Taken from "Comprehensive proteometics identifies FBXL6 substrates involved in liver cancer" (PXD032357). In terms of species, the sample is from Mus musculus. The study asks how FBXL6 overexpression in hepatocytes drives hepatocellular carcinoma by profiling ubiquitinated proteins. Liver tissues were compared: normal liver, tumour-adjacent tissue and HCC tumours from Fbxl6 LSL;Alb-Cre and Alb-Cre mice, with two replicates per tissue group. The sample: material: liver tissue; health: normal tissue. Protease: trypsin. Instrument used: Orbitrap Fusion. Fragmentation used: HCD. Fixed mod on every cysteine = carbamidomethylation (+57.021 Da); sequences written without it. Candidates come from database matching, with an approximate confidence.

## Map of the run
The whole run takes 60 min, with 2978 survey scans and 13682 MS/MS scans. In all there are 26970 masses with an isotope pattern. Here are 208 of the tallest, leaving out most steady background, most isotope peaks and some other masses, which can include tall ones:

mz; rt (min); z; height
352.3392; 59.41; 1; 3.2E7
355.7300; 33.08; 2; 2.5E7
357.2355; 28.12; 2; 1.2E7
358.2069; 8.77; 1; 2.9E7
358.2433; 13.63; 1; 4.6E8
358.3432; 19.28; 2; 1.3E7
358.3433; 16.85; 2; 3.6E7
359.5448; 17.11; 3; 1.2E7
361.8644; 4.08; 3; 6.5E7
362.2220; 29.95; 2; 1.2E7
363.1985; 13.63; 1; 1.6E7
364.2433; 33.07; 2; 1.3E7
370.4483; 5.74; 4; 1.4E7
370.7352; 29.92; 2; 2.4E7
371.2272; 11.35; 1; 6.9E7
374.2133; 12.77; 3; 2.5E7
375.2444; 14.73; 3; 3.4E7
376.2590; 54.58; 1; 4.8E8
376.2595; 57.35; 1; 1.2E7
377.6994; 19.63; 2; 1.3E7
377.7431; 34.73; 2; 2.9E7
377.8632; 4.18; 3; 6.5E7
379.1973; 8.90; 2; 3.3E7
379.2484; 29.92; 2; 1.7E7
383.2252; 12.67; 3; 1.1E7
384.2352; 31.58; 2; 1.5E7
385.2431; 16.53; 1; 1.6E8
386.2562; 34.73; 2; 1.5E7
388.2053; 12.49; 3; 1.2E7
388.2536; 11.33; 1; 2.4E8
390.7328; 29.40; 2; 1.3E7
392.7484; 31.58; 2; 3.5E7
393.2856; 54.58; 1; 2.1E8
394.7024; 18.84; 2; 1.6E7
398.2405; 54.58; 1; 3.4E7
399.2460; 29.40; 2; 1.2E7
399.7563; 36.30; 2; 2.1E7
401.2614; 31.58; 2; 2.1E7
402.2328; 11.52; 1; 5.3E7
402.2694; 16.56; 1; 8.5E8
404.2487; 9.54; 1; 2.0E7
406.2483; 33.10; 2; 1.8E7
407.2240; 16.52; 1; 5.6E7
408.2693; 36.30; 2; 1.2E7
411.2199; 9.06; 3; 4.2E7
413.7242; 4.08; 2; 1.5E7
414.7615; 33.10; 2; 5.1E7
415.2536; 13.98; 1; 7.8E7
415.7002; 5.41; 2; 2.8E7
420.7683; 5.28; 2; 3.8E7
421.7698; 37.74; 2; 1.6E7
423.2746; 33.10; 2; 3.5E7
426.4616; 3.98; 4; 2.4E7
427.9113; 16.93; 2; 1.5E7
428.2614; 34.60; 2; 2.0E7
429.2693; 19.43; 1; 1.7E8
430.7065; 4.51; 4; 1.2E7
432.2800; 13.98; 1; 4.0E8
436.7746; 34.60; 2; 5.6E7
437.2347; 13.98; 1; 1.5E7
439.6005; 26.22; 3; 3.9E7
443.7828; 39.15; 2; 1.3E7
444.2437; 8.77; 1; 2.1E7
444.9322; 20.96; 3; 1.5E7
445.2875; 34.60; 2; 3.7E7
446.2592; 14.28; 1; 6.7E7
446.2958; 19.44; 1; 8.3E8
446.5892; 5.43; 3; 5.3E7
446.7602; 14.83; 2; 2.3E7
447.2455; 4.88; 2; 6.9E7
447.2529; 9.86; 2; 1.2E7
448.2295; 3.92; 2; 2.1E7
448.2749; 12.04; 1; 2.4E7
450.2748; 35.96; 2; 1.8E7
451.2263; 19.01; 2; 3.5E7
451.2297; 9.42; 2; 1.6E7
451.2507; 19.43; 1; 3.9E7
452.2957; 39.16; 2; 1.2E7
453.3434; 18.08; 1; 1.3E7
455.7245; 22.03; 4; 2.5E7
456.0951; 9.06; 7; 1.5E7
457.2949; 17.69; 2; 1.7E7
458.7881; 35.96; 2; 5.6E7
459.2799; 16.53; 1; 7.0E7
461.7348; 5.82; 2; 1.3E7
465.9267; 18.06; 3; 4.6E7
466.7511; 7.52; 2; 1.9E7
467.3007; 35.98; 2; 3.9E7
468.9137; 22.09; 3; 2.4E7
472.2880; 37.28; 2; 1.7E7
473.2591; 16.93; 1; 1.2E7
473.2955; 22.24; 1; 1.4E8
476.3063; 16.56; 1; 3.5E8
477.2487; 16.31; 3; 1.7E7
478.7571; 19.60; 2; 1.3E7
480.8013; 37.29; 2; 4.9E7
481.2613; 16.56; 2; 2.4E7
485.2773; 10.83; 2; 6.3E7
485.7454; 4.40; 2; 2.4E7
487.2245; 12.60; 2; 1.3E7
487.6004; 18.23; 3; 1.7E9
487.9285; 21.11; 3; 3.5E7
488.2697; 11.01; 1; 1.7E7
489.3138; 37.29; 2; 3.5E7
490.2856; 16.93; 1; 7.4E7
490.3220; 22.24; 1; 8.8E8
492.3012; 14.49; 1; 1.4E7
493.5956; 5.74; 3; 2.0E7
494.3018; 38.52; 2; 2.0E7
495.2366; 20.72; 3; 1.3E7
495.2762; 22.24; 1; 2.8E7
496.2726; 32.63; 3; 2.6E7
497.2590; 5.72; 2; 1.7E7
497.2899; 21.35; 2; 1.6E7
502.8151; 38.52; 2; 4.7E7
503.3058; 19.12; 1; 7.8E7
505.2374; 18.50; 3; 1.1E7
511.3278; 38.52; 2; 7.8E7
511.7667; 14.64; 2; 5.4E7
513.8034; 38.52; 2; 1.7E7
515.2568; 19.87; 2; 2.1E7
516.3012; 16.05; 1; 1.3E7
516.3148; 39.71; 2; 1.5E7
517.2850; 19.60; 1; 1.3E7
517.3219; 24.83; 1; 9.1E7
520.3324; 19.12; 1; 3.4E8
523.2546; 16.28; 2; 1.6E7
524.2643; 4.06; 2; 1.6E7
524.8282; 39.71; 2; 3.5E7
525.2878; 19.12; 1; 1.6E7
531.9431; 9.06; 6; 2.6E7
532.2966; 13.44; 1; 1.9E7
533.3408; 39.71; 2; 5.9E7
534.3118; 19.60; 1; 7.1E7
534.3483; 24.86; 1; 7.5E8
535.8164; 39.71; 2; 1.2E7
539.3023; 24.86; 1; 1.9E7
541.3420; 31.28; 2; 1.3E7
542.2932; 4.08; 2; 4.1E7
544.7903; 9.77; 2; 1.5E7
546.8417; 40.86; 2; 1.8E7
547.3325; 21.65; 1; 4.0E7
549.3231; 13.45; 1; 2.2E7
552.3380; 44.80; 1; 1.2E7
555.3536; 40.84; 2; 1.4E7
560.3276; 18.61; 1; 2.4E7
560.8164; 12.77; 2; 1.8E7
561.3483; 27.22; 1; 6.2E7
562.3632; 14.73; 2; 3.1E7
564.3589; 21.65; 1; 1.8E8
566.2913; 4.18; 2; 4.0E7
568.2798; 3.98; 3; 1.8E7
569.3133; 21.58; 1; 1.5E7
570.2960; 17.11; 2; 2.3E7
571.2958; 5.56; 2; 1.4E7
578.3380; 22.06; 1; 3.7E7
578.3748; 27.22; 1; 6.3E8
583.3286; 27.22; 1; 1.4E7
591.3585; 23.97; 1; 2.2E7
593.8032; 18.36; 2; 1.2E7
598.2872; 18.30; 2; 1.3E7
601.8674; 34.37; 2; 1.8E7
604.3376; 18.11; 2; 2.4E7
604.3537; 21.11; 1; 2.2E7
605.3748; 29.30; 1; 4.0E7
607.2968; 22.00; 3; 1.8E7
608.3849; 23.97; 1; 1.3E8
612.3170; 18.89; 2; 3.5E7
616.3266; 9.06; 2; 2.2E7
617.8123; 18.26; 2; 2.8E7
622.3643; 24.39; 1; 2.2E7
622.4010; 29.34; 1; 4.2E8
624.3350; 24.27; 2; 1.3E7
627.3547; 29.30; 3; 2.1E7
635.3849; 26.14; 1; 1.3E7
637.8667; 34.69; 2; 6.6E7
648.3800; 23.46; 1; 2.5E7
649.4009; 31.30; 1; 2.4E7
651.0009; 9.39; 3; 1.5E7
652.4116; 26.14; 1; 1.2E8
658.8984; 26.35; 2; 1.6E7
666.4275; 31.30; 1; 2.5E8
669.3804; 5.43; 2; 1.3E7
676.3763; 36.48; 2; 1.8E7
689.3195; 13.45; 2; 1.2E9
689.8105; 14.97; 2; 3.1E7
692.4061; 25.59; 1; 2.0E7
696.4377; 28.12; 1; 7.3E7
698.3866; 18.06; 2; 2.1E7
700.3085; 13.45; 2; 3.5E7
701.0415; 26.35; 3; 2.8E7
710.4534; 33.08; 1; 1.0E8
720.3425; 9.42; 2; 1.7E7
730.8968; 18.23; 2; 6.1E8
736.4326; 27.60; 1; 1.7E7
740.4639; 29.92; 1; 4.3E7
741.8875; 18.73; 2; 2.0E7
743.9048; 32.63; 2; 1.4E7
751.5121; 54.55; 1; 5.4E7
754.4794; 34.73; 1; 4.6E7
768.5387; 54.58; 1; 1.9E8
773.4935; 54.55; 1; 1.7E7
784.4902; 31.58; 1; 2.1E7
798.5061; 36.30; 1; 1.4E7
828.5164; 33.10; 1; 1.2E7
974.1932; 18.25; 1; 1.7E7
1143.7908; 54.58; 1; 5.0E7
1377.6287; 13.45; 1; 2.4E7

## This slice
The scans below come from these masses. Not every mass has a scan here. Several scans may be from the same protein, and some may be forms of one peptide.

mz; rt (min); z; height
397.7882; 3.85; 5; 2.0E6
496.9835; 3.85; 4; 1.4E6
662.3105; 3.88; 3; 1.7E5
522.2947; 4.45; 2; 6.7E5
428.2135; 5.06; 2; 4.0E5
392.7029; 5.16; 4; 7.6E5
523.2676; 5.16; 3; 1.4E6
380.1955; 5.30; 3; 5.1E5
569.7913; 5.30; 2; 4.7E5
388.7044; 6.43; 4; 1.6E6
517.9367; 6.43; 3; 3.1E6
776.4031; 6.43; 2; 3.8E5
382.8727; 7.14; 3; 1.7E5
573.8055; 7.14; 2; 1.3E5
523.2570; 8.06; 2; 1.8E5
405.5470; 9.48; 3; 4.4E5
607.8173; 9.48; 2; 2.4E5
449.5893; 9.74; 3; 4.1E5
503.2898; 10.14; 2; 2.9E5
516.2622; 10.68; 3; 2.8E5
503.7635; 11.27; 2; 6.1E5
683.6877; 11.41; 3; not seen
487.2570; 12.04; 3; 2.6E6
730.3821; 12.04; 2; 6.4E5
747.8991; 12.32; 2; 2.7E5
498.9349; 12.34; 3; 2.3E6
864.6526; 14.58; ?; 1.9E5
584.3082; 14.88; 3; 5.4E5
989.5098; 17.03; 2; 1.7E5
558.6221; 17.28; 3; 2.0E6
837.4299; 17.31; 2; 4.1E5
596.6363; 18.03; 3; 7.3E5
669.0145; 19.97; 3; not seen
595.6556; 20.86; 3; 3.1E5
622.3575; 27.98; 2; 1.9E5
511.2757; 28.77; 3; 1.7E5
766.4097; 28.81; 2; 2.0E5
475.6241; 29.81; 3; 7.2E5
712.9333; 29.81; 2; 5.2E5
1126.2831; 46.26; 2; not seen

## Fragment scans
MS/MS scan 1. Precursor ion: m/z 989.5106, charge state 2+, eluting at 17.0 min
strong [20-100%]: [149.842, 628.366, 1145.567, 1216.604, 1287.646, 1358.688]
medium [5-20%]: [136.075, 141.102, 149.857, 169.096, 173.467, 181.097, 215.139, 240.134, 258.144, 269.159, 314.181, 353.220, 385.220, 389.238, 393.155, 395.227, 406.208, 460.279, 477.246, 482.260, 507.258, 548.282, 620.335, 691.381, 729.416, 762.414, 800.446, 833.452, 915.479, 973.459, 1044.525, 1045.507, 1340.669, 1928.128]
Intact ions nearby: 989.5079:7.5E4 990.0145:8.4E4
Top candidate: ITYK[GG]AAATEDATPAALEK
Confidence: confident, 99%
Alternative assignments: nothing close
From: Hepatic sodium/bile acid cotransporter (Slc10a1, O08705)
Assignments:
- y3 +LEK, 389.238
- y4 +A, 460.279
- y6 +PA, 628.366
- y7 +T, 729.416
- y8 +A, 800.446
- y9 +D, 915.479
- y10 +E, 1044.525
- y11 +T, 1145.567
- y12 +A, 1216.604
- y13 +A, 1287.646
- y14 +A, 1358.688
- b2 +IT, 215.139
- b4 +YK[GG], 620.335
- b5 +A, 691.381
- b6 +A, 762.414
- b7 +A, 833.452
- y2-H2O, 258.144
- y14-H2O, 1340.669
- internal PA-CO, 141.102
- internal PA, 169.096
- internal PAA, 240.134
- internal K[GG]A, 314.181
- internal PAAL, 353.220
- internal K[GG]AA, 385.220
- internal YK[GG], 406.208
- internal YK[GG]A, 477.246
- internal PAALE, 482.260
- internal TYK[GG], 507.258
- internal YK[GG]AA, 548.282
- imm Y, 136.075

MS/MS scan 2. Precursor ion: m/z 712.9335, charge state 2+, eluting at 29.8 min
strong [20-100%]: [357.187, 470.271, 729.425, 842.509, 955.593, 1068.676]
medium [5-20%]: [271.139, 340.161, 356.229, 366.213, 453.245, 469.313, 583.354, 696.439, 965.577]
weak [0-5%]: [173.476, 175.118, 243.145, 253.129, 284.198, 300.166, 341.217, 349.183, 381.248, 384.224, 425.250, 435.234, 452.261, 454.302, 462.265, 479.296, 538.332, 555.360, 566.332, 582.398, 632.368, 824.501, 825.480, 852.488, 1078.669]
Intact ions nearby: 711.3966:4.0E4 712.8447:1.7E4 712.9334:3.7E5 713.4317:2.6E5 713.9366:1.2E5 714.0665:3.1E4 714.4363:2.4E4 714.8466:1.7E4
Top candidate: NK[GG]LILPGLISSR
Confidence: confident, 99%
Alternative assignments: nothing close
From: Methanethiol oxidase (Selenbp1, P17563) (or a close relative)
Assignments:
- y1 +R, 175.118
- y3 +SS, 349.183
- y4 +I, 462.265
- y6 +GL, 632.368
- y7 +P, 729.425
- y8 +L, 842.509
- y9 +I, 955.593
- y10 +L, 1068.676
- b2 +NK[GG], 357.187
- b3 +L, 470.271
- b4 +I, 583.354
- b5 +L, 696.439
- y8-H2O, 824.501
- y8-NH3, 825.480
- b2-NH3, 340.161
- b3-H2O, 452.261
- b3-NH3, 453.245
- b4-NH3, 566.332
- a4, 555.360
- internal GLI, 284.198
- internal K[GG]L, 356.229
- internal ILPG, 381.248
- internal K[GG]LI, 469.313
- internal K[GG]LIL, 582.398

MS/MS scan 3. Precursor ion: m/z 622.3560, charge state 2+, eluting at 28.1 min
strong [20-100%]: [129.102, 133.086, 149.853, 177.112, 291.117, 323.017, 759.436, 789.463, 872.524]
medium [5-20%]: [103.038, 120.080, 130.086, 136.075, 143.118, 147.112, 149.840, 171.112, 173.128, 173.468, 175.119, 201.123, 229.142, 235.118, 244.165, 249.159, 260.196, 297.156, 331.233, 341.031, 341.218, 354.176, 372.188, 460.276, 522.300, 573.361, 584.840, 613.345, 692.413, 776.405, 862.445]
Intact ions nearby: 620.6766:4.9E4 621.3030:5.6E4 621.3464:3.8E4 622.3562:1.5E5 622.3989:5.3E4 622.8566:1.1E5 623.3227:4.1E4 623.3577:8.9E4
Top candidate: EK[GG]IWLEALK
Confidence: confident, 99%
Alternative assignments: nothing close
From: Interferon gamma inducible protein 47 (Ifi47, Q99M59)
Assignments:
- y1 +K, 147.112
- y2 +L, 260.196
- y3 +A, 331.233
- y4 +E, 460.276
- y5 +L, 573.361
- y6 +W, 759.436
- y7 +I, 872.524
- b2 +EK[GG], 372.188
- y1-H2O, 129.102
- y1-NH3, 130.086
- b2-H2O, 354.176
- parent-H2O++, 613.345

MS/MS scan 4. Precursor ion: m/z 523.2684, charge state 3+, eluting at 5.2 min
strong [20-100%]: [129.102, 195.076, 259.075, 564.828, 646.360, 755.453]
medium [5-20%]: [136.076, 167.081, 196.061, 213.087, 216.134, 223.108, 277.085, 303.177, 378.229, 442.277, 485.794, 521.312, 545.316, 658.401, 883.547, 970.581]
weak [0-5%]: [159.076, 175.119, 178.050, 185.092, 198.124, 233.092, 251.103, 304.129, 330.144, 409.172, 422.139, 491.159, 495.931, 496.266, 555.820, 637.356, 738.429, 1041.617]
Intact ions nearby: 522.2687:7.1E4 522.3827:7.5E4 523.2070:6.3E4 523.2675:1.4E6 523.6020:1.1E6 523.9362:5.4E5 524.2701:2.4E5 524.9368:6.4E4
Top candidate: EM[Oxidation]YSASKPLK[GG]GAR
Confidence: confident, 99%
Alternative assignments: nothing close
From: Adenosylhomocysteinase (Ahcy, P50247)
Assignments:
- y1 +R, 175.119
- y3 +GA, 303.177
- y4 +K[GG], 545.316
- y5 +L, 658.401
- y6 +P, 755.453
- y6++, 378.229
- y7 +K, 883.547
- y7++, 442.277
- y8 +S, 970.581
- y8++, 485.794
- y9 +A, 1041.617
- y9++, 521.312
- y10++ +S, 564.828
- y11++ +Y, 646.360
- b2 +EM[Oxidation], 277.085
- y6-NH3, 738.429
- y10-H2O++, 555.820
- y11-H2O++, 637.356
- b2-CH4SO, 213.087
- b2-H2O, 259.075
- b3-H2O, 422.139
- internal SA, 159.076
- internal SK-H2O, 198.124
- internal SK, 216.134
- internal YS-CO, 223.108
- internal YS-H2O, 233.092
- internal YS, 251.103
- internal YSAS, 409.172
- imm Y, 136.076

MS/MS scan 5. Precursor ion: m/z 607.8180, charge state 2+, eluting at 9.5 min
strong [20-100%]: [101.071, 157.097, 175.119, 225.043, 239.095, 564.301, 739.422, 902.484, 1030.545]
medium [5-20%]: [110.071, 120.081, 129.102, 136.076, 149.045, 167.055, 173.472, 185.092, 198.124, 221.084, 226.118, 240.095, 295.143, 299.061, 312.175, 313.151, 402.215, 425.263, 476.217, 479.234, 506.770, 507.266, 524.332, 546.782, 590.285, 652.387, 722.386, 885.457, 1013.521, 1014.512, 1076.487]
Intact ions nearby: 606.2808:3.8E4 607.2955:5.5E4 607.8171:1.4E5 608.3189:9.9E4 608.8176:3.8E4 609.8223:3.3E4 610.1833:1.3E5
Top candidate: SPQYSQVIHR
Confidence: confident, 99%
Alternative assignments: nothing close
From: Methanethiol oxidase (Selenbp1, P17563) (or a close relative)
Assignments:
- y1 +R, 175.119
- y2 +H, 312.175
- y3 +I, 425.263
- y4 +V, 524.332
- y5 +Q, 652.387
- y6 +S, 739.422
- y7 +Y, 902.484
- y8 +Q, 1030.545
- y9++ +P, 564.301
- b2 +SP, 185.092
- b3 +Q, 313.151
- b4 +Y, 476.217
- y6-NH3, 722.386
- y8-NH3, 1013.521
- y8-H2O++, 506.770
- y8-NH3++, 507.266
- b3-H2O, 295.143
- b8-H2O, 885.457
- a2, 157.097
- internal PQ-CO, 198.124
- internal PQ, 226.118
- imm Q, 101.071
- imm H, 110.071
- imm Y, 136.076

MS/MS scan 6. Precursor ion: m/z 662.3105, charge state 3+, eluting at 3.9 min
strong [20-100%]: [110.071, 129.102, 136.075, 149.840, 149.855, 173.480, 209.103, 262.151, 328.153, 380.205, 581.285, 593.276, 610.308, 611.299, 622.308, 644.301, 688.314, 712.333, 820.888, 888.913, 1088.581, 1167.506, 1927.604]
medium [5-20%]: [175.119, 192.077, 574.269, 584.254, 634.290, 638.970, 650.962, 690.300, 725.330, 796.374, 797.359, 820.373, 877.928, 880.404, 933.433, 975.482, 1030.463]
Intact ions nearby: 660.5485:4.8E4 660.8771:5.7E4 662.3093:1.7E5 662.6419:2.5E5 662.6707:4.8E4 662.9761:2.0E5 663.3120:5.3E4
Top candidate: AHHK[GG]FSETHADPHNSR
Confidence: confident, 99%
Alternative assignments: nothing close
From: Acyl-CoA desaturase 1 (Scd1, P13516) (or a close relative)
Assignments:
- y1 +R, 175.119
- y2 +S, 262.151
- y5 +PHN, 610.308
- y6 +D, 725.330
- y7 +A, 796.374
- y8 +H, 933.433
- y13++, 820.373
- y14++ +H, 888.913
- b2 +AH, 209.103
- b11++, 688.314
- y5-NH3, 593.276
- y12-H2O++, 690.300
- y14-NH3++, 880.404
- b3-H2O, 328.153
- internal HK[GG], 380.205
- imm H, 110.071

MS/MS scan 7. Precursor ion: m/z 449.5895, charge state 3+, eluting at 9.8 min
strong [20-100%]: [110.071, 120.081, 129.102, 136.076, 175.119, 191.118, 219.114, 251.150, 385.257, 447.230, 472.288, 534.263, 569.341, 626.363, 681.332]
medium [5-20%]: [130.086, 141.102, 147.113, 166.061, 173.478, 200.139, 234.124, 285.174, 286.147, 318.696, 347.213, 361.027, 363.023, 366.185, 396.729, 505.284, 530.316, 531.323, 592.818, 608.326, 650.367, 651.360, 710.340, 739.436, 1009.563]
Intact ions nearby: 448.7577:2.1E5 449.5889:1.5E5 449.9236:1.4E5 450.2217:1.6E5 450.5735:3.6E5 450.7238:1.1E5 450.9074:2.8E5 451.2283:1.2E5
Top candidate: LHDK[GG]LGPSPLR
Confidence: confident, 99%
Alternative assignments: nothing close
From: Kelch-like protein 22 (Klhl22, Q99JN2)
Assignments:
- y1 +R, 175.119
- y3 +PL, 385.257
- y4 +S, 472.288
- y5 +P, 569.341
- y5++, 285.174
- y6 +G, 626.363
- b2 +LH, 251.150
- imm H, 110.071

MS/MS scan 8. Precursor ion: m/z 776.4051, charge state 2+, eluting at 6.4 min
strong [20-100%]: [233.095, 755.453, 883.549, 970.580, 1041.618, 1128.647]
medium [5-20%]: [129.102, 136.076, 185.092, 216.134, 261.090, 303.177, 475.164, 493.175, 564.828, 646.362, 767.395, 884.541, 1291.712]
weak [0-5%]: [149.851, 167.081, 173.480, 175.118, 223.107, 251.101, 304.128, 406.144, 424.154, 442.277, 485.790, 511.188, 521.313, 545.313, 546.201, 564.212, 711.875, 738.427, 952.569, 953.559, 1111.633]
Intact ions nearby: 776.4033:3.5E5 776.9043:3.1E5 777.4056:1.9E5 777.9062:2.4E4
Against scan 4, the neutral mass is about 15.99 Da lighter. The peaks in common include scan 4's y7, y7++, y8, y8++, y9, y9++, y10++ and y11++. Shifted by that mass: that scan's b2 to 261.090.
Top candidate: EMYSASKPLK[GG]GAR
Confidence: fairly confident, 90%
Alternative assignments: nothing close
From: Adenosylhomocysteinase (Ahcy, P50247)
Assignments:
- y1 +R, 175.118
- y3 +GA, 303.177
- y4 +K[GG], 545.313
- y6 +PL, 755.453
- y7 +K, 883.549
- y7++, 442.277
- y8 +S, 970.580
- y8++, 485.790
- y9 +A, 1041.618
- y9++, 521.313
- y10 +S, 1128.647
- y10++, 564.828
- y11 +Y, 1291.712
- y11++, 646.362
- y12++ +M, 711.875
- b2 +EM, 261.090
- b3 +Y, 424.154
- b4 +S, 511.188
- y6-NH3, 738.427
- y8-H2O, 952.569
- y8-NH3, 953.559
- y10-NH3, 1111.633
- b3-H2O, 406.144
- b4-H2O, 493.175
- b5-H2O, 564.212
- a2, 233.095
- parent-H2O++, 767.395
- internal SK, 216.134
- internal YS-CO, 223.107
- internal YS, 251.101
- imm Y, 136.076

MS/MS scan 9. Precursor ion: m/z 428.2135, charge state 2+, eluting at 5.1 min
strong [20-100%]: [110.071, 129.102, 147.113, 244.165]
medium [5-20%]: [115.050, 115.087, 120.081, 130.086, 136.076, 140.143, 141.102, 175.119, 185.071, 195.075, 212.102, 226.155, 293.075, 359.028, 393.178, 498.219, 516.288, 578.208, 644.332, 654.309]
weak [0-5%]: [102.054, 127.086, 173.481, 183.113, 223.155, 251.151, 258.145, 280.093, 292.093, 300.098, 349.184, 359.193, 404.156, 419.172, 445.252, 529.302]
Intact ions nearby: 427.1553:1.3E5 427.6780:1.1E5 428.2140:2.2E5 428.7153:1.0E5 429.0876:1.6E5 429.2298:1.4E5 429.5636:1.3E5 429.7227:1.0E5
Top candidate: NPDGIDPK
Confidence: confident, 99%
Alternative assignments: nothing close
From: Glutamate dehydrogenase 1, mitochondrial (Glud1, P26443)
Assignments:
- y1 +K, 147.113
- y2 +P, 244.165
- y3 +D, 359.193
- y5 +GI, 529.302
- y6 +D, 644.332
- b2 +NP, 212.102
- y1-H2O, 129.102
- y1-NH3, 130.086
- y2-H2O, 226.155
- b2-NH3, 195.075
- internal PDGID, 498.219

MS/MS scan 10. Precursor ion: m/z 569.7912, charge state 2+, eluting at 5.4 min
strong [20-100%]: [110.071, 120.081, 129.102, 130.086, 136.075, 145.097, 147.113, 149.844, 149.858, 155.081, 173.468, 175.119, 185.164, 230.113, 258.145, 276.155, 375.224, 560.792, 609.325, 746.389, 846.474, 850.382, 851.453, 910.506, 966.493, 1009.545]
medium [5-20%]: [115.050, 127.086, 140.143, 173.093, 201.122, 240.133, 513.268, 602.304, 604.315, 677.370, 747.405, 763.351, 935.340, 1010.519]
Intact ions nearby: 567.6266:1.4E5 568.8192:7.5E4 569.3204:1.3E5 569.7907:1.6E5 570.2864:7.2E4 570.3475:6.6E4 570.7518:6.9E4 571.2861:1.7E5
Top candidate: ATDK[GG]SFVEK
Confidence: confident, 99%
Alternative assignments: nothing close
From: Myosin-9 (Myh9, Q8VDD5) (or a close relative)
Assignments:
- y1 +K, 147.113
- y2 +E, 276.155
- y3 +V, 375.224
- y5 +SF, 609.325
- y6 +K[GG], 851.453
- y7 +D, 966.493
- b2 +AT, 173.093
- y1-H2O, 129.102
- y1-NH3, 130.086
- y2-H2O, 258.145
- b2-H2O, 155.081
- a2, 145.097
- parent-H2O++, 560.792
- imm F, 120.081

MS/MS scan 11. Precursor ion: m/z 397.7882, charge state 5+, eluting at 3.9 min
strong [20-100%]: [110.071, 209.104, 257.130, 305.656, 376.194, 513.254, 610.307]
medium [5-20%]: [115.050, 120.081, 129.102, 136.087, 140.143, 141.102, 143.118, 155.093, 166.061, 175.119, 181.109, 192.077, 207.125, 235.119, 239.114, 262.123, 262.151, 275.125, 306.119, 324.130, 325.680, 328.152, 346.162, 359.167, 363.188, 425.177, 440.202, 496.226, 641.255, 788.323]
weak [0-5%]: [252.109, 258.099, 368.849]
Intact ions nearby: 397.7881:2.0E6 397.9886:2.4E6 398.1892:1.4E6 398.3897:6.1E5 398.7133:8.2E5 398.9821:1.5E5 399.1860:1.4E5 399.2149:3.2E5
The same neutral mass as scan 6, in a different charge state and at about the same time. Shared peaks include scan 6's b2, y1, y2 and y5.
Top candidate: AHHK[GG]FSETHADPHNSR
Confidence: fairly confident, 90%
Alternative assignments: nothing close
From: Acyl-CoA desaturase 1 (Scd1, P13516) (or a close relative)
Assignments:
- y1 +R, 175.119
- y2 +S, 262.151
- y3 +N, 376.194
- y4 +H, 513.254
- y4++, 257.130
- y5 +P, 610.307
- y5++, 305.656
- b2 +AH, 209.104
- b3 +H, 346.162
- y3-NH3, 359.167
- y4-NH3, 496.226
- b3-H2O, 328.152
- a2, 181.109
- internal PH-CO, 207.125
- internal PH, 235.119
- internal TH, 239.114
- internal HN, 252.109
- internal HH, 275.125
- internal HAD, 324.130
- internal THAD, 425.177
- imm H, 110.071
- imm F, 120.081

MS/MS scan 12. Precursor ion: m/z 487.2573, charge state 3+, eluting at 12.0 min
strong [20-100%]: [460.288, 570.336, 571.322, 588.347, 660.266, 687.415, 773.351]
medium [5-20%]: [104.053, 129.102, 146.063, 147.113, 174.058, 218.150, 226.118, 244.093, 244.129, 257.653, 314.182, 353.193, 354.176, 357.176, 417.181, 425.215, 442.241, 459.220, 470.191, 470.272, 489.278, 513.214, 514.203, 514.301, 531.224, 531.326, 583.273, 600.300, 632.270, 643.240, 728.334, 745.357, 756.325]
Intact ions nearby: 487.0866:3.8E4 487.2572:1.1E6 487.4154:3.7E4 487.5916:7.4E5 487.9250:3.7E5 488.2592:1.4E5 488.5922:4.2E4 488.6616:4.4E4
Top candidate: [Acetyl]-MDKNELVQK[GG]AK
Confidence: confident, 99%
Alternative assignments: nothing close
From: 14-3-3 protein zeta/delta (Ywhaz, P63101)
Assignments:
- y1 +K, 147.113
- y2 +A, 218.150
- y3 +K[GG], 460.288
- y4 +Q, 588.347
- y5 +V, 687.415
- b1 +[Acetyl]-M, 174.058
- b3 +DK, 417.181
- b4 +N, 531.224
- b5 +E, 660.266
- b6 +L, 773.351
- y1-H2O, 129.102
- y4-H2O, 570.336
- y4-NH3, 571.322
- b4-H2O, 513.214
- b5-NH3, 643.240
- b6-NH3, 756.325
- a1, 146.063
- a5, 632.270
- a6, 745.357
- internal NE, 244.093
- internal DK, 244.129
- internal K[GG]A, 314.182
- internal NEL, 357.176
- internal QK[GG]A, 442.241
- internal VQK[GG], 470.272
- imm M, 104.053

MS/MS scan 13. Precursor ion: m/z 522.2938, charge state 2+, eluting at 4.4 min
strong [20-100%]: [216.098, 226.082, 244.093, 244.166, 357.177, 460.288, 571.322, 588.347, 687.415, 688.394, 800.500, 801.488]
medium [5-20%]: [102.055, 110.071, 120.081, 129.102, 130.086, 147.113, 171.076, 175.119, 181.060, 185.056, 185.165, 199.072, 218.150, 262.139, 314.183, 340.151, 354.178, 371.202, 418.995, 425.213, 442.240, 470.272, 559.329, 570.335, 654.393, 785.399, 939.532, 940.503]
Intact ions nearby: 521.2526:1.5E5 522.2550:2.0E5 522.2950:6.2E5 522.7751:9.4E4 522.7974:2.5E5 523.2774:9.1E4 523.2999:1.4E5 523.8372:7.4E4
Against scan 12, this peptide measures about 416.18 Da lighter. Recurring here: scan 12's y1, y2, y3, y4 and y5. Moved by the same mass: scan 12's b5 to 244.093 (b2 here), b6 to 357.177 (b3 here).
Top candidate: NELVQK[GG]AK
Confidence: confident, 99%
Alternative assignments: nothing close
From: 14-3-3 protein zeta/delta (Ywhaz, P63101)
Assignments:
- y1 +K, 147.113
- y2 +A, 218.150
- y3 +K[GG], 460.288
- y4 +Q, 588.347
- y5 +V, 687.415
- y6 +L, 800.500
- b2 +NE, 244.093
- b3 +L, 357.177
- y1-H2O, 129.102
- y1-NH3, 130.086
- y4-H2O, 570.335
- y4-NH3, 571.322
- b2-H2O, 226.082
- b3-NH3, 340.151
- a2, 216.098
- internal K[GG]A, 314.183
- internal QK[GG], 371.202
- internal QK[GG]A, 442.240
- internal VQK[GG], 470.272
- imm E, 102.055

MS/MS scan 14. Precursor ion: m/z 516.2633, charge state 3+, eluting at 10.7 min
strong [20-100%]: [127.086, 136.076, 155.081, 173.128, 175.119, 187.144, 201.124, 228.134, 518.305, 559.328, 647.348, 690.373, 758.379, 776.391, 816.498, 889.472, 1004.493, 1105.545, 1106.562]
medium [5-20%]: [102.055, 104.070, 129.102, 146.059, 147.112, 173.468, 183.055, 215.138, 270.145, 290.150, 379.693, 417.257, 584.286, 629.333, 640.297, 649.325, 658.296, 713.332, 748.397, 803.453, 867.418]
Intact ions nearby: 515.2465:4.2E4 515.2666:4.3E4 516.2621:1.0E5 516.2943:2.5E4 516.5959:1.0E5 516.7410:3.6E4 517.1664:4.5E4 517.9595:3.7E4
Top candidate: GPSTVTDLEETK[GG]R
Confidence: confident, 99%
Alternative assignments: nothing close
From: AP-2 complex subunit alpha-2 (Ap2a2, P17427)
Assignments:
- y1 +R, 175.119
- y2 +K[GG], 417.257
- y3 +T, 518.305
- y4 +E, 647.348
- y5 +E, 776.391
- y6 +L, 889.472
- y7 +D, 1004.493
- y8 +T, 1105.545
- b2 +GP, 155.081
- y4-H2O, 629.333
- y5-H2O, 758.379
- y5-H2O++, 379.693
- b7-H2O, 640.297
- a2, 127.086
- internal TV-CO, 173.128
- internal TV, 201.124
- imm E, 102.055

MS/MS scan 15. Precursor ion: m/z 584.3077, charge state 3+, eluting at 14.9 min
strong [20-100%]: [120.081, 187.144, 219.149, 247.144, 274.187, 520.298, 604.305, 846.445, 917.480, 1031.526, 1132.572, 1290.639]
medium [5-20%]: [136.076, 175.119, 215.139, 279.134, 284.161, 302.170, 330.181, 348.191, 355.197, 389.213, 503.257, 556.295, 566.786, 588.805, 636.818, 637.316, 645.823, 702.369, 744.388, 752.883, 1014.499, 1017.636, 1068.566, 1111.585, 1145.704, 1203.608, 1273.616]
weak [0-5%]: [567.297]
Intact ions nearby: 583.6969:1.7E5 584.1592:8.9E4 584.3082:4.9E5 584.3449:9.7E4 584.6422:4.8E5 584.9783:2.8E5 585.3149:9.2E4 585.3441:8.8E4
Top candidate: FVTLSATNAK[GG]TNDVR
Confidence: confident, 99%
Alternative assignments: nothing close
From: ATPase WRNIP1 (Wrnip1, Q91XU0)
Assignments:
- y1 +R, 175.119
- y2 +V, 274.187
- y3 +D, 389.213
- y4 +N, 503.257
- y5 +T, 604.305
- y6 +K[GG], 846.445
- y7 +A, 917.480
- y8 +N, 1031.526
- y9 +T, 1132.572
- y9++, 566.786
- y10 +A, 1203.608
- y11 +S, 1290.639
- y11++, 645.823
- y12++ +L, 702.369
- y13++ +T, 752.883
- b2 +FV, 247.144
- b3 +T, 348.191
- y8-NH3, 1014.499
- y11-NH3, 1273.616
- y11-H2O++, 636.818
- y11-NH3++, 637.316
- b3-H2O, 330.181
- a2, 219.149
- internal TL-CO, 187.144
- internal TL, 215.139
- internal TLS-H2O, 284.161
- internal TLS, 302.170
- imm F, 120.081

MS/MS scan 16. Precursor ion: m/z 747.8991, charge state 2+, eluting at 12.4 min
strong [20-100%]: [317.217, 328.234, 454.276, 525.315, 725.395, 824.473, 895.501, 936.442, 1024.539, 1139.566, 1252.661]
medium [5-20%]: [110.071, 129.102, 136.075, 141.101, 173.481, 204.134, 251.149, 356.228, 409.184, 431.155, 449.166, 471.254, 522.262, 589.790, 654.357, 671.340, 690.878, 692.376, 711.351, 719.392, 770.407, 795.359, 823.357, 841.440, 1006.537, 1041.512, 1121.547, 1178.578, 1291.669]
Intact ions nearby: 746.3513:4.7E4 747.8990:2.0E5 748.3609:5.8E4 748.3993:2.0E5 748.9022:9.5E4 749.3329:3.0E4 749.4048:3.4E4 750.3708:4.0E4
Top candidate: K[GG]LDEAVAEAHLGK
Confidence: confident, 99%
Alternative assignments: nothing close
From: Adenosylhomocysteinase (Ahcy, P50247)
Assignments:
- y2 +GK, 204.134
- y3 +L, 317.217
- y4 +H, 454.276
- y5 +A, 525.315
- y6 +E, 654.357
- y7 +A, 725.395
- y8 +V, 824.473
- y9 +A, 895.501
- y10 +E, 1024.539
- y11 +D, 1139.566
- y12 +L, 1252.661
- b2 +K[GG]L, 356.228
- b3 +D, 471.254
- b5 +EA, 671.340
- b6 +V, 770.407
- b7 +A, 841.440
- b9 +EA, 1041.512
- b10 +H, 1178.578
- b10++, 589.790
- b11 +L, 1291.669
- y1-H2O, 129.102
- y10-H2O, 1006.537
- y11-H2O, 1121.547
- a2, 328.234
- internal HL, 251.149
- internal AEAH, 409.184
- imm H, 110.071

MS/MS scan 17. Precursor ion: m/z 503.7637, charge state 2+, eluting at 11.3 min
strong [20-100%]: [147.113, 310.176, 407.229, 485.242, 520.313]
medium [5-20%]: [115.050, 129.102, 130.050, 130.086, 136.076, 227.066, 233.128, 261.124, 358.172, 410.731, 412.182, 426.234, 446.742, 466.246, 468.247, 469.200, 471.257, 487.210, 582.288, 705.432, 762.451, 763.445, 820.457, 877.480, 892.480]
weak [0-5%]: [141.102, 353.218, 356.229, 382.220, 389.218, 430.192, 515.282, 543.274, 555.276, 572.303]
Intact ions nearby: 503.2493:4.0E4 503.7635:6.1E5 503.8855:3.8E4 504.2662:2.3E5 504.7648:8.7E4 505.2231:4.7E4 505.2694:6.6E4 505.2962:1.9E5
Top candidate: [Acetyl]-SDK[GG]LPYK
Confidence: confident, 99%
Alternative assignments: nothing close
From: Adenosylhomocysteinase (Ahcy, P50247)
Assignments:
- y1 +K, 147.113
- y2 +Y, 310.176
- y3 +P, 407.229
- y4 +L, 520.313
- y5 +K[GG], 762.451
- y6 +D, 877.480
- b1 +[Acetyl]-S, 130.050
- b3 +DK[GG], 487.210
- y1-H2O, 129.102
- y1-NH3, 130.086
- y3-H2O, 389.218
- b2-H2O, 227.066
- b3-H2O, 469.200
- b4-H2O, 582.288
- internal PY-CO, 233.128
- internal PY, 261.124
- internal K[GG]L, 356.229
- internal DK[GG], 358.172
- internal DK[GG]L, 471.257
- imm Y, 136.076

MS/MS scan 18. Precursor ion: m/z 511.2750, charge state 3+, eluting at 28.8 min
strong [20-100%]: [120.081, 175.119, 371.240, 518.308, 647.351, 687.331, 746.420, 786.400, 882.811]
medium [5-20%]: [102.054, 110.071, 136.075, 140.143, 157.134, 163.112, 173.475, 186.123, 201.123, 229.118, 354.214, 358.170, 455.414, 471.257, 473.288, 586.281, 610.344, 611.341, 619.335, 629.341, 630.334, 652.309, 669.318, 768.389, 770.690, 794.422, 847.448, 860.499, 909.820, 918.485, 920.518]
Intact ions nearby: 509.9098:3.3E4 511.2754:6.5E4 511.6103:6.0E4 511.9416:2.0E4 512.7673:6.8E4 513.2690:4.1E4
Top candidate: DK[GG]LDTVVEFPVR
Confidence: confident, 99%
Alternative assignments: nothing close
From: Ubiquitin carboxyl-terminal hydrolase 4 (Usp4, P35123)
Assignments:
- y1 +R, 175.119
- y3 +PV, 371.240
- y3++, 186.123
- y4 +F, 518.308
- y5 +E, 647.351
- y6 +V, 746.420
- b2 +DK[GG], 358.170
- b3 +L, 471.257
- b4 +D, 586.281
- b5 +T, 687.331
- b6 +V, 786.400
- y3-NH3, 354.214
- y5-H2O, 629.341
- b5-H2O, 669.318
- b6-H2O, 768.389
- internal TV, 201.123
- internal LD, 229.118
- imm E, 102.054
- imm F, 120.081

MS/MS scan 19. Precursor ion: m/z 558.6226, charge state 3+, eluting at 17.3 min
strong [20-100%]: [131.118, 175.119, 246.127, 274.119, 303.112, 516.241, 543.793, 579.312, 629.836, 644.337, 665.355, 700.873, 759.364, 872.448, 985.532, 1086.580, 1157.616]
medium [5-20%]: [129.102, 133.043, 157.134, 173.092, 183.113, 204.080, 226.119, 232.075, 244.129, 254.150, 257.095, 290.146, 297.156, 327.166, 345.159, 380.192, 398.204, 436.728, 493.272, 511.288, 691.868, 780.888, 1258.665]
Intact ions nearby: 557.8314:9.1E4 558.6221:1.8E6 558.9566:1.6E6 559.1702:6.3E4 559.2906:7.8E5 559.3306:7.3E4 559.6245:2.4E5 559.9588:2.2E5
Top candidate: LCAATATILDKPEDR
Confidence: confident, 99%
Alternative assignments: nothing close
From: D-dopachrome decarboxylase (Ddt, O35215)
Assignments:
- y1 +R, 175.119
- y2 +D, 290.146
- y4 +PE, 516.241
- y5 +K, 644.337
- y6 +D, 759.364
- y7 +L, 872.448
- y7++, 436.728
- y8 +I, 985.532
- y8++, 493.272
- y9 +T, 1086.580
- y9++, 543.793
- y10 +A, 1157.616
- y10++, 579.312
- y11 +T, 1258.665
- y11++, 629.836
- y12++ +A, 665.355
- y13++ +A, 700.873
- y14++ +C, 780.888
- b2 +LC, 274.119
- b3 +A, 345.159
- y13-H2O++, 691.868
- a2, 246.127
- internal AT, 173.092
- internal CA-CO, 204.080
- internal CA, 232.075
- internal DK, 244.129
- internal CAA, 303.112
- imm C(cam), 133.043

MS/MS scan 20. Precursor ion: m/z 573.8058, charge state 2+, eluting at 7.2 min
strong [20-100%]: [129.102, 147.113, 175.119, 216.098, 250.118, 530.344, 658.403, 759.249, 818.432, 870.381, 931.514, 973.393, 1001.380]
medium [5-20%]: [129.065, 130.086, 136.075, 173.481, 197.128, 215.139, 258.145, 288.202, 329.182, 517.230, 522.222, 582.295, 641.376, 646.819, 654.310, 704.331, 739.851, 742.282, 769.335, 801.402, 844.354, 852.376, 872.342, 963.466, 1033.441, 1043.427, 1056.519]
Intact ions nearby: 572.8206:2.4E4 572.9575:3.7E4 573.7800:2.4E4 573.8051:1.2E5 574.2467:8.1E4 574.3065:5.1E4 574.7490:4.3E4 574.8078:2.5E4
Top candidate: TNLCQK[GG]IR
Confidence: confident, 99%
Alternative assignments: nothing close
From: Alcohol dehydrogenase class-3 (Adh5, P28474)
Assignments:
- y1 +R, 175.119
- y2 +I, 288.202
- y3 +K[GG], 530.344
- y4 +Q, 658.403
- y5 +C, 818.432
- y6 +L, 931.514
- b2 +TN, 216.098
- b3 +L, 329.182
- y4-NH3, 641.376
- y5-NH3, 801.402

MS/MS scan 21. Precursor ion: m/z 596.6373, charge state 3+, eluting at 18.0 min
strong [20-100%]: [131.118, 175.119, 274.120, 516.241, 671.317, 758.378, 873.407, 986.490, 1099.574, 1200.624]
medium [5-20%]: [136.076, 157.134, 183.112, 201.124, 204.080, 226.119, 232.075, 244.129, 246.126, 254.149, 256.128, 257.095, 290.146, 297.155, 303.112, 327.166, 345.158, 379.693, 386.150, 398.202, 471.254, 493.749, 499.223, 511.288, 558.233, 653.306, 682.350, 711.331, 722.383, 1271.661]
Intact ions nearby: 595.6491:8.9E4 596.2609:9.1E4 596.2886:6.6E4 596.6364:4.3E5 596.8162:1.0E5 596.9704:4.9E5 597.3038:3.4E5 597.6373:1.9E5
Against scan 19, the neutral mass is about 114.04 Da heavier. Recurring here: that scan's b2, b3, y1, y2 and y4. Moved by the same mass, divided by the ion's charge: scan 19's y5 to 758.378, y6 to 873.407, y7 to 986.490, y7++ to 493.749, y8 to 1099.574.
Top candidate: LCAATATILDK[GG]PEDR
Confidence: confident, 99%
Alternative assignments: nothing close
From: D-dopachrome decarboxylase (Ddt, O35215)
Assignments:
- y1 +R, 175.119
- y2 +D, 290.146
- y4 +PE, 516.241
- y5 +K[GG], 758.378
- y5++, 379.693
- y6 +D, 873.407
- y7 +L, 986.490
- y7++, 493.749
- y8 +I, 1099.574
- y9 +T, 1200.624
- y10 +A, 1271.661
- b2 +LC, 274.120
- b3 +A, 345.158
- b7-H2O, 671.317
- a2, 246.126
- internal CA-CO, 204.080
- internal AAT-H2O, 226.119
- internal CA, 232.075
- internal AAT, 244.129
- internal CAA, 303.112
- internal LDK[GG], 471.254

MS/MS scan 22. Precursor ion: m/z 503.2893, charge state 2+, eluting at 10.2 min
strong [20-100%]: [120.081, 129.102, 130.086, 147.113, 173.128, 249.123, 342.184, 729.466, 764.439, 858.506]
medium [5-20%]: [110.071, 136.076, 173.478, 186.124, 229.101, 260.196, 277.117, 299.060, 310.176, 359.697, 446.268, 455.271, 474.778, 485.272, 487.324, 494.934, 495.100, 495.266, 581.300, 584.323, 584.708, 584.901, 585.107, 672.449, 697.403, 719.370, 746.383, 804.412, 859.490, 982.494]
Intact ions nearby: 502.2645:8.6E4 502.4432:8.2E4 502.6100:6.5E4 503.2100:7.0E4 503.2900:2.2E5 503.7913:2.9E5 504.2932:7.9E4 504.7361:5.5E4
Top candidate: FEK[GG]NILK
Confidence: confident, 99%
Alternative assignments: nothing close
From: Tryptophan 2,3-dioxygenase (Tdo2, P48776)
Assignments:
- y1 +K, 147.113
- y2 +L, 260.196
- y4 +NI, 487.324
- y5 +K[GG], 729.466
- y6 +E, 858.506
- b2 +FE, 277.117
- b5 +K[GG]NI, 746.383
- y1-H2O, 129.102
- y1-NH3, 130.086
- a2, 249.123
- imm F, 120.081

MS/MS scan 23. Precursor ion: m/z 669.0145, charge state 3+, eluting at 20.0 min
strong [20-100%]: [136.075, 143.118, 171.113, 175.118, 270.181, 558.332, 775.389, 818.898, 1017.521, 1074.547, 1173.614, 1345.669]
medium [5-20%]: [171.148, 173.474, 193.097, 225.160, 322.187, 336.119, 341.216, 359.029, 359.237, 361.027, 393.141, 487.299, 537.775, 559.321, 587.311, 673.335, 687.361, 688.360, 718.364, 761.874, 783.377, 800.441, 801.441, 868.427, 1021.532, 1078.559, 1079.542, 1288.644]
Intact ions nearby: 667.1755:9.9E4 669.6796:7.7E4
Top candidate: VAVVAGYGDVGK[GG]GCAQALR
Confidence: confident, 99%
Alternative assignments: nothing close
From: Adenosylhomocysteinase (Ahcy, P50247)
Assignments:
- y1 +R, 175.118
- y3 +AL, 359.237
- y4 +Q, 487.299
- y5 +A, 558.332
- y6 +C, 718.364
- y7 +G, 775.389
- y8 +K[GG], 1017.521
- y9 +G, 1074.547
- y9++, 537.775
- y10 +V, 1173.614
- y10++, 587.311
- y11 +D, 1288.644
- y12 +G, 1345.669
- y12++, 673.335
- y14++ +GY, 783.377
- y15++ +A, 818.898
- y16++ +V, 868.427
- b2 +VA, 171.113
- b3 +V, 270.181
- a2, 143.118
- internal YGD, 336.119
- internal AVVA, 341.216
- internal GYGD, 393.141
- imm Y, 136.075

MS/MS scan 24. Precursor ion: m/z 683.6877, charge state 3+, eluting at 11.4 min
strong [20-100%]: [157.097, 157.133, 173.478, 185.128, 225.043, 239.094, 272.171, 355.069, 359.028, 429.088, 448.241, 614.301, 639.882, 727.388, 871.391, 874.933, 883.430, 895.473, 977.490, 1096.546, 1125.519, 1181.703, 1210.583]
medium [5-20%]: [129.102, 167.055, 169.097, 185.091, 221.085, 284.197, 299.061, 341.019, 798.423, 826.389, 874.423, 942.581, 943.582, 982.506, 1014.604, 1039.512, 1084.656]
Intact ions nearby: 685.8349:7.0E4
Top candidate: AIVPESK[GG]NGGSPALNNNPR
Confidence: confident, 99%
Alternative assignments: nothing close
From: Phospholipid phosphatase 3 (Plpp3, Q99JY8)
Assignments:
- y2 +PR, 272.171
- y5 +NNN, 614.301
- y6 +L, 727.388
- y7 +A, 798.423
- y8 +P, 895.473
- y8++, 448.241
- y9 +S, 982.506
- y11 +GG, 1096.546
- y12 +N, 1210.583
- y16++, 883.430
- b2 +AI, 185.128
- b3 +V, 284.197
- y15-NH3++, 826.389
- y16-H2O++, 874.423
- a2, 157.133
- internal SP-CO, 157.097
- internal PA, 169.097
- internal SP, 185.091

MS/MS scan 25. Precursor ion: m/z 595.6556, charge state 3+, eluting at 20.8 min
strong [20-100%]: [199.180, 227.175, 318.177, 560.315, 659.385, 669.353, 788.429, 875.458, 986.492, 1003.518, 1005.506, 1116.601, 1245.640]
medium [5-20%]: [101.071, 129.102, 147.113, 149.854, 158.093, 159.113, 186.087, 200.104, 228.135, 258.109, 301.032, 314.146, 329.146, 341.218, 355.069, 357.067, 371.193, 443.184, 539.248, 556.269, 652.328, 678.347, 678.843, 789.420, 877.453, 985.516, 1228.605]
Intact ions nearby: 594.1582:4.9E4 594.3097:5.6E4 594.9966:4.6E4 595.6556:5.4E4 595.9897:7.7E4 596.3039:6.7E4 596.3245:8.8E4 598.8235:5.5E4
Top candidate: ILNAQELQSEVK[GG]GNK
Confidence: confident, 99%
Alternative assignments: nothing close
From: Tryptophan 2,3-dioxygenase (Tdo2, P48776)
Assignments:
- y1 +K, 147.113
- y3 +GN, 318.177
- y4 +K[GG], 560.315
- y5 +V, 659.385
- y6 +E, 788.429
- y7 +S, 875.458
- y8 +Q, 1003.518
- y9 +L, 1116.601
- y10 +E, 1245.640
- b2 +IL, 227.175
- b3 +N, 341.218
- b6 +AQE, 669.353
- y1-H2O, 129.102
- y8-NH3, 986.492
- y11-H2O++, 678.347
- y11-NH3++, 678.843
- b6-NH3, 652.328
- a2, 199.180
- internal NA-CO, 158.093
- internal NA, 186.087
- internal AQ, 200.104
- internal LN, 228.135
- internal QE, 258.109
- internal NAQ, 314.146
- internal AQE, 329.146
- internal QEL, 371.193
- imm Q, 101.071

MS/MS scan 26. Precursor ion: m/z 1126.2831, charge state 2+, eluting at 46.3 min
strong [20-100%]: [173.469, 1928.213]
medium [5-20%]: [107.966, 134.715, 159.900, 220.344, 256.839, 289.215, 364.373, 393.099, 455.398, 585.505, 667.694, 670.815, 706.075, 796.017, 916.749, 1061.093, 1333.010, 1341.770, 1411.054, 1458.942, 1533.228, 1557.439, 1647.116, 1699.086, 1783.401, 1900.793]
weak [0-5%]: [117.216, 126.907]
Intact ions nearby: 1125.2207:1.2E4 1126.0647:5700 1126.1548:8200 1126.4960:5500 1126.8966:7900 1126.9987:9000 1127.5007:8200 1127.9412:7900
Top candidate: unknown

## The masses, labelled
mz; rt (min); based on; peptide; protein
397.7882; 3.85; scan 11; AHHK[GG]FSETHADPHNSR; Scd1 (or a close relative)
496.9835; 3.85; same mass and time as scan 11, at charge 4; AHHK[GG]FSETHADPHNSR; Scd1 (or a close relative)
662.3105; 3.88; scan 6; AHHK[GG]FSETHADPHNSR; Scd1 (or a close relative)
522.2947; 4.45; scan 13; NELVQK[GG]AK; Ywhaz
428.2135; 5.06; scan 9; NPDGIDPK; Glud1
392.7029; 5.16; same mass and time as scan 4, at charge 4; EM[Oxidation]YSASKPLK[GG]GAR; Ahcy
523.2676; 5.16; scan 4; EM[Oxidation]YSASKPLK[GG]GAR; Ahcy
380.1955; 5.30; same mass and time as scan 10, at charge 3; ATDK[GG]SFVEK; Myh9 (or a close relative)
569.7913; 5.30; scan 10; ATDK[GG]SFVEK; Myh9 (or a close relative)
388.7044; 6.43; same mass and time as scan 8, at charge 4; EMYSASKPLK[GG]GAR; Ahcy
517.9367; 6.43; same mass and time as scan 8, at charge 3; EMYSASKPLK[GG]GAR; Ahcy
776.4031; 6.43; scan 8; EMYSASKPLK[GG]GAR; Ahcy
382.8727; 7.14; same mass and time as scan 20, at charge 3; TNLCQK[GG]IR; Adh5
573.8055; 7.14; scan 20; TNLCQK[GG]IR; Adh5
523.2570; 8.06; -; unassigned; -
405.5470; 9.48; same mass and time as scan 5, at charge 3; SPQYSQVIHR; Selenbp1 (or a close relative)
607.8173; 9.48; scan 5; SPQYSQVIHR; Selenbp1 (or a close relative)
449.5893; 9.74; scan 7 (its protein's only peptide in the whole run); LHDK[GG]LGPSPLR; Klhl22 (rests on one peptide)
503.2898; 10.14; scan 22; FEK[GG]NILK; Tdo2
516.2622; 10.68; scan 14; GPSTVTDLEETK[GG]R; Ap2a2
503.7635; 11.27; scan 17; [Acetyl]-SDK[GG]LPYK; Ahcy
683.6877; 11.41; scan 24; AIVPESK[GG]NGGSPALNNNPR; Plpp3
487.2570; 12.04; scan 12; [Acetyl]-MDKNELVQK[GG]AK; Ywhaz
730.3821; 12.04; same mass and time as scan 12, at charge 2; [Acetyl]-MDKNELVQK[GG]AK; Ywhaz
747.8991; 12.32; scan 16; K[GG]LDEAVAEAHLGK; Ahcy
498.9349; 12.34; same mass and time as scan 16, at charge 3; K[GG]LDEAVAEAHLGK; Ahcy
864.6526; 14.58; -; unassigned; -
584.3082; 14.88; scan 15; FVTLSATNAK[GG]TNDVR; Wrnip1
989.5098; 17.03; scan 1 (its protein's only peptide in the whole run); ITYK[GG]AAATEDATPAALEK; Slc10a1 (rests on one peptide)
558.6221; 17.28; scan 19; LCAATATILDKPEDR; Ddt
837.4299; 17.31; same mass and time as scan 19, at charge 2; LCAATATILDKPEDR; Ddt
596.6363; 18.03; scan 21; LCAATATILDK[GG]PEDR; Ddt
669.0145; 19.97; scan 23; VAVVAGYGDVGK[GG]GCAQALR; Ahcy
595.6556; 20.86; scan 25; ILNAQELQSEVK[GG]GNK; Tdo2
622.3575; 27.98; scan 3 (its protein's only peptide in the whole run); EK[GG]IWLEALK; Ifi47 (rests on one peptide)
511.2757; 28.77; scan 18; DK[GG]LDTVVEFPVR; Usp4
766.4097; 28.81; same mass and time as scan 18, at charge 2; DK[GG]LDTVVEFPVR; Usp4
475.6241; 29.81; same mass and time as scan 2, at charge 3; NK[GG]LILPGLISSR; Selenbp1 (or a close relative)
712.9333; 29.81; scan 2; NK[GG]LILPGLISSR; Selenbp1 (or a close relative)
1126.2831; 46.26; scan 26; unassigned; -

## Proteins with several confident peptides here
- Scans 2 and 5: 2 peptides of Methanethiol oxidase (Selenbp1, P17563). These scans cover residues 53-62 and 92-103 of its 472 residues. Each could also come from a close relative.
- Scans 4, 8, 16, 17 and 23: 4 peptides of Adenosylhomocysteinase (Ahcy, P50247). These scans cover residues 2-8, 37-49, 215-233 and 389-401 of its 432 residues.
- Scans 12 and 13: 2 peptides of 14-3-3 protein zeta/delta (Ywhaz, P63101). These scans cover residues 1-11 of its 245 residues.
- Scans 22 and 25: 2 peptides of Tryptophan 2,3-dioxygenase (Tdo2, P48776). These scans cover residues 51-65 and 226-232 of its 406 residues.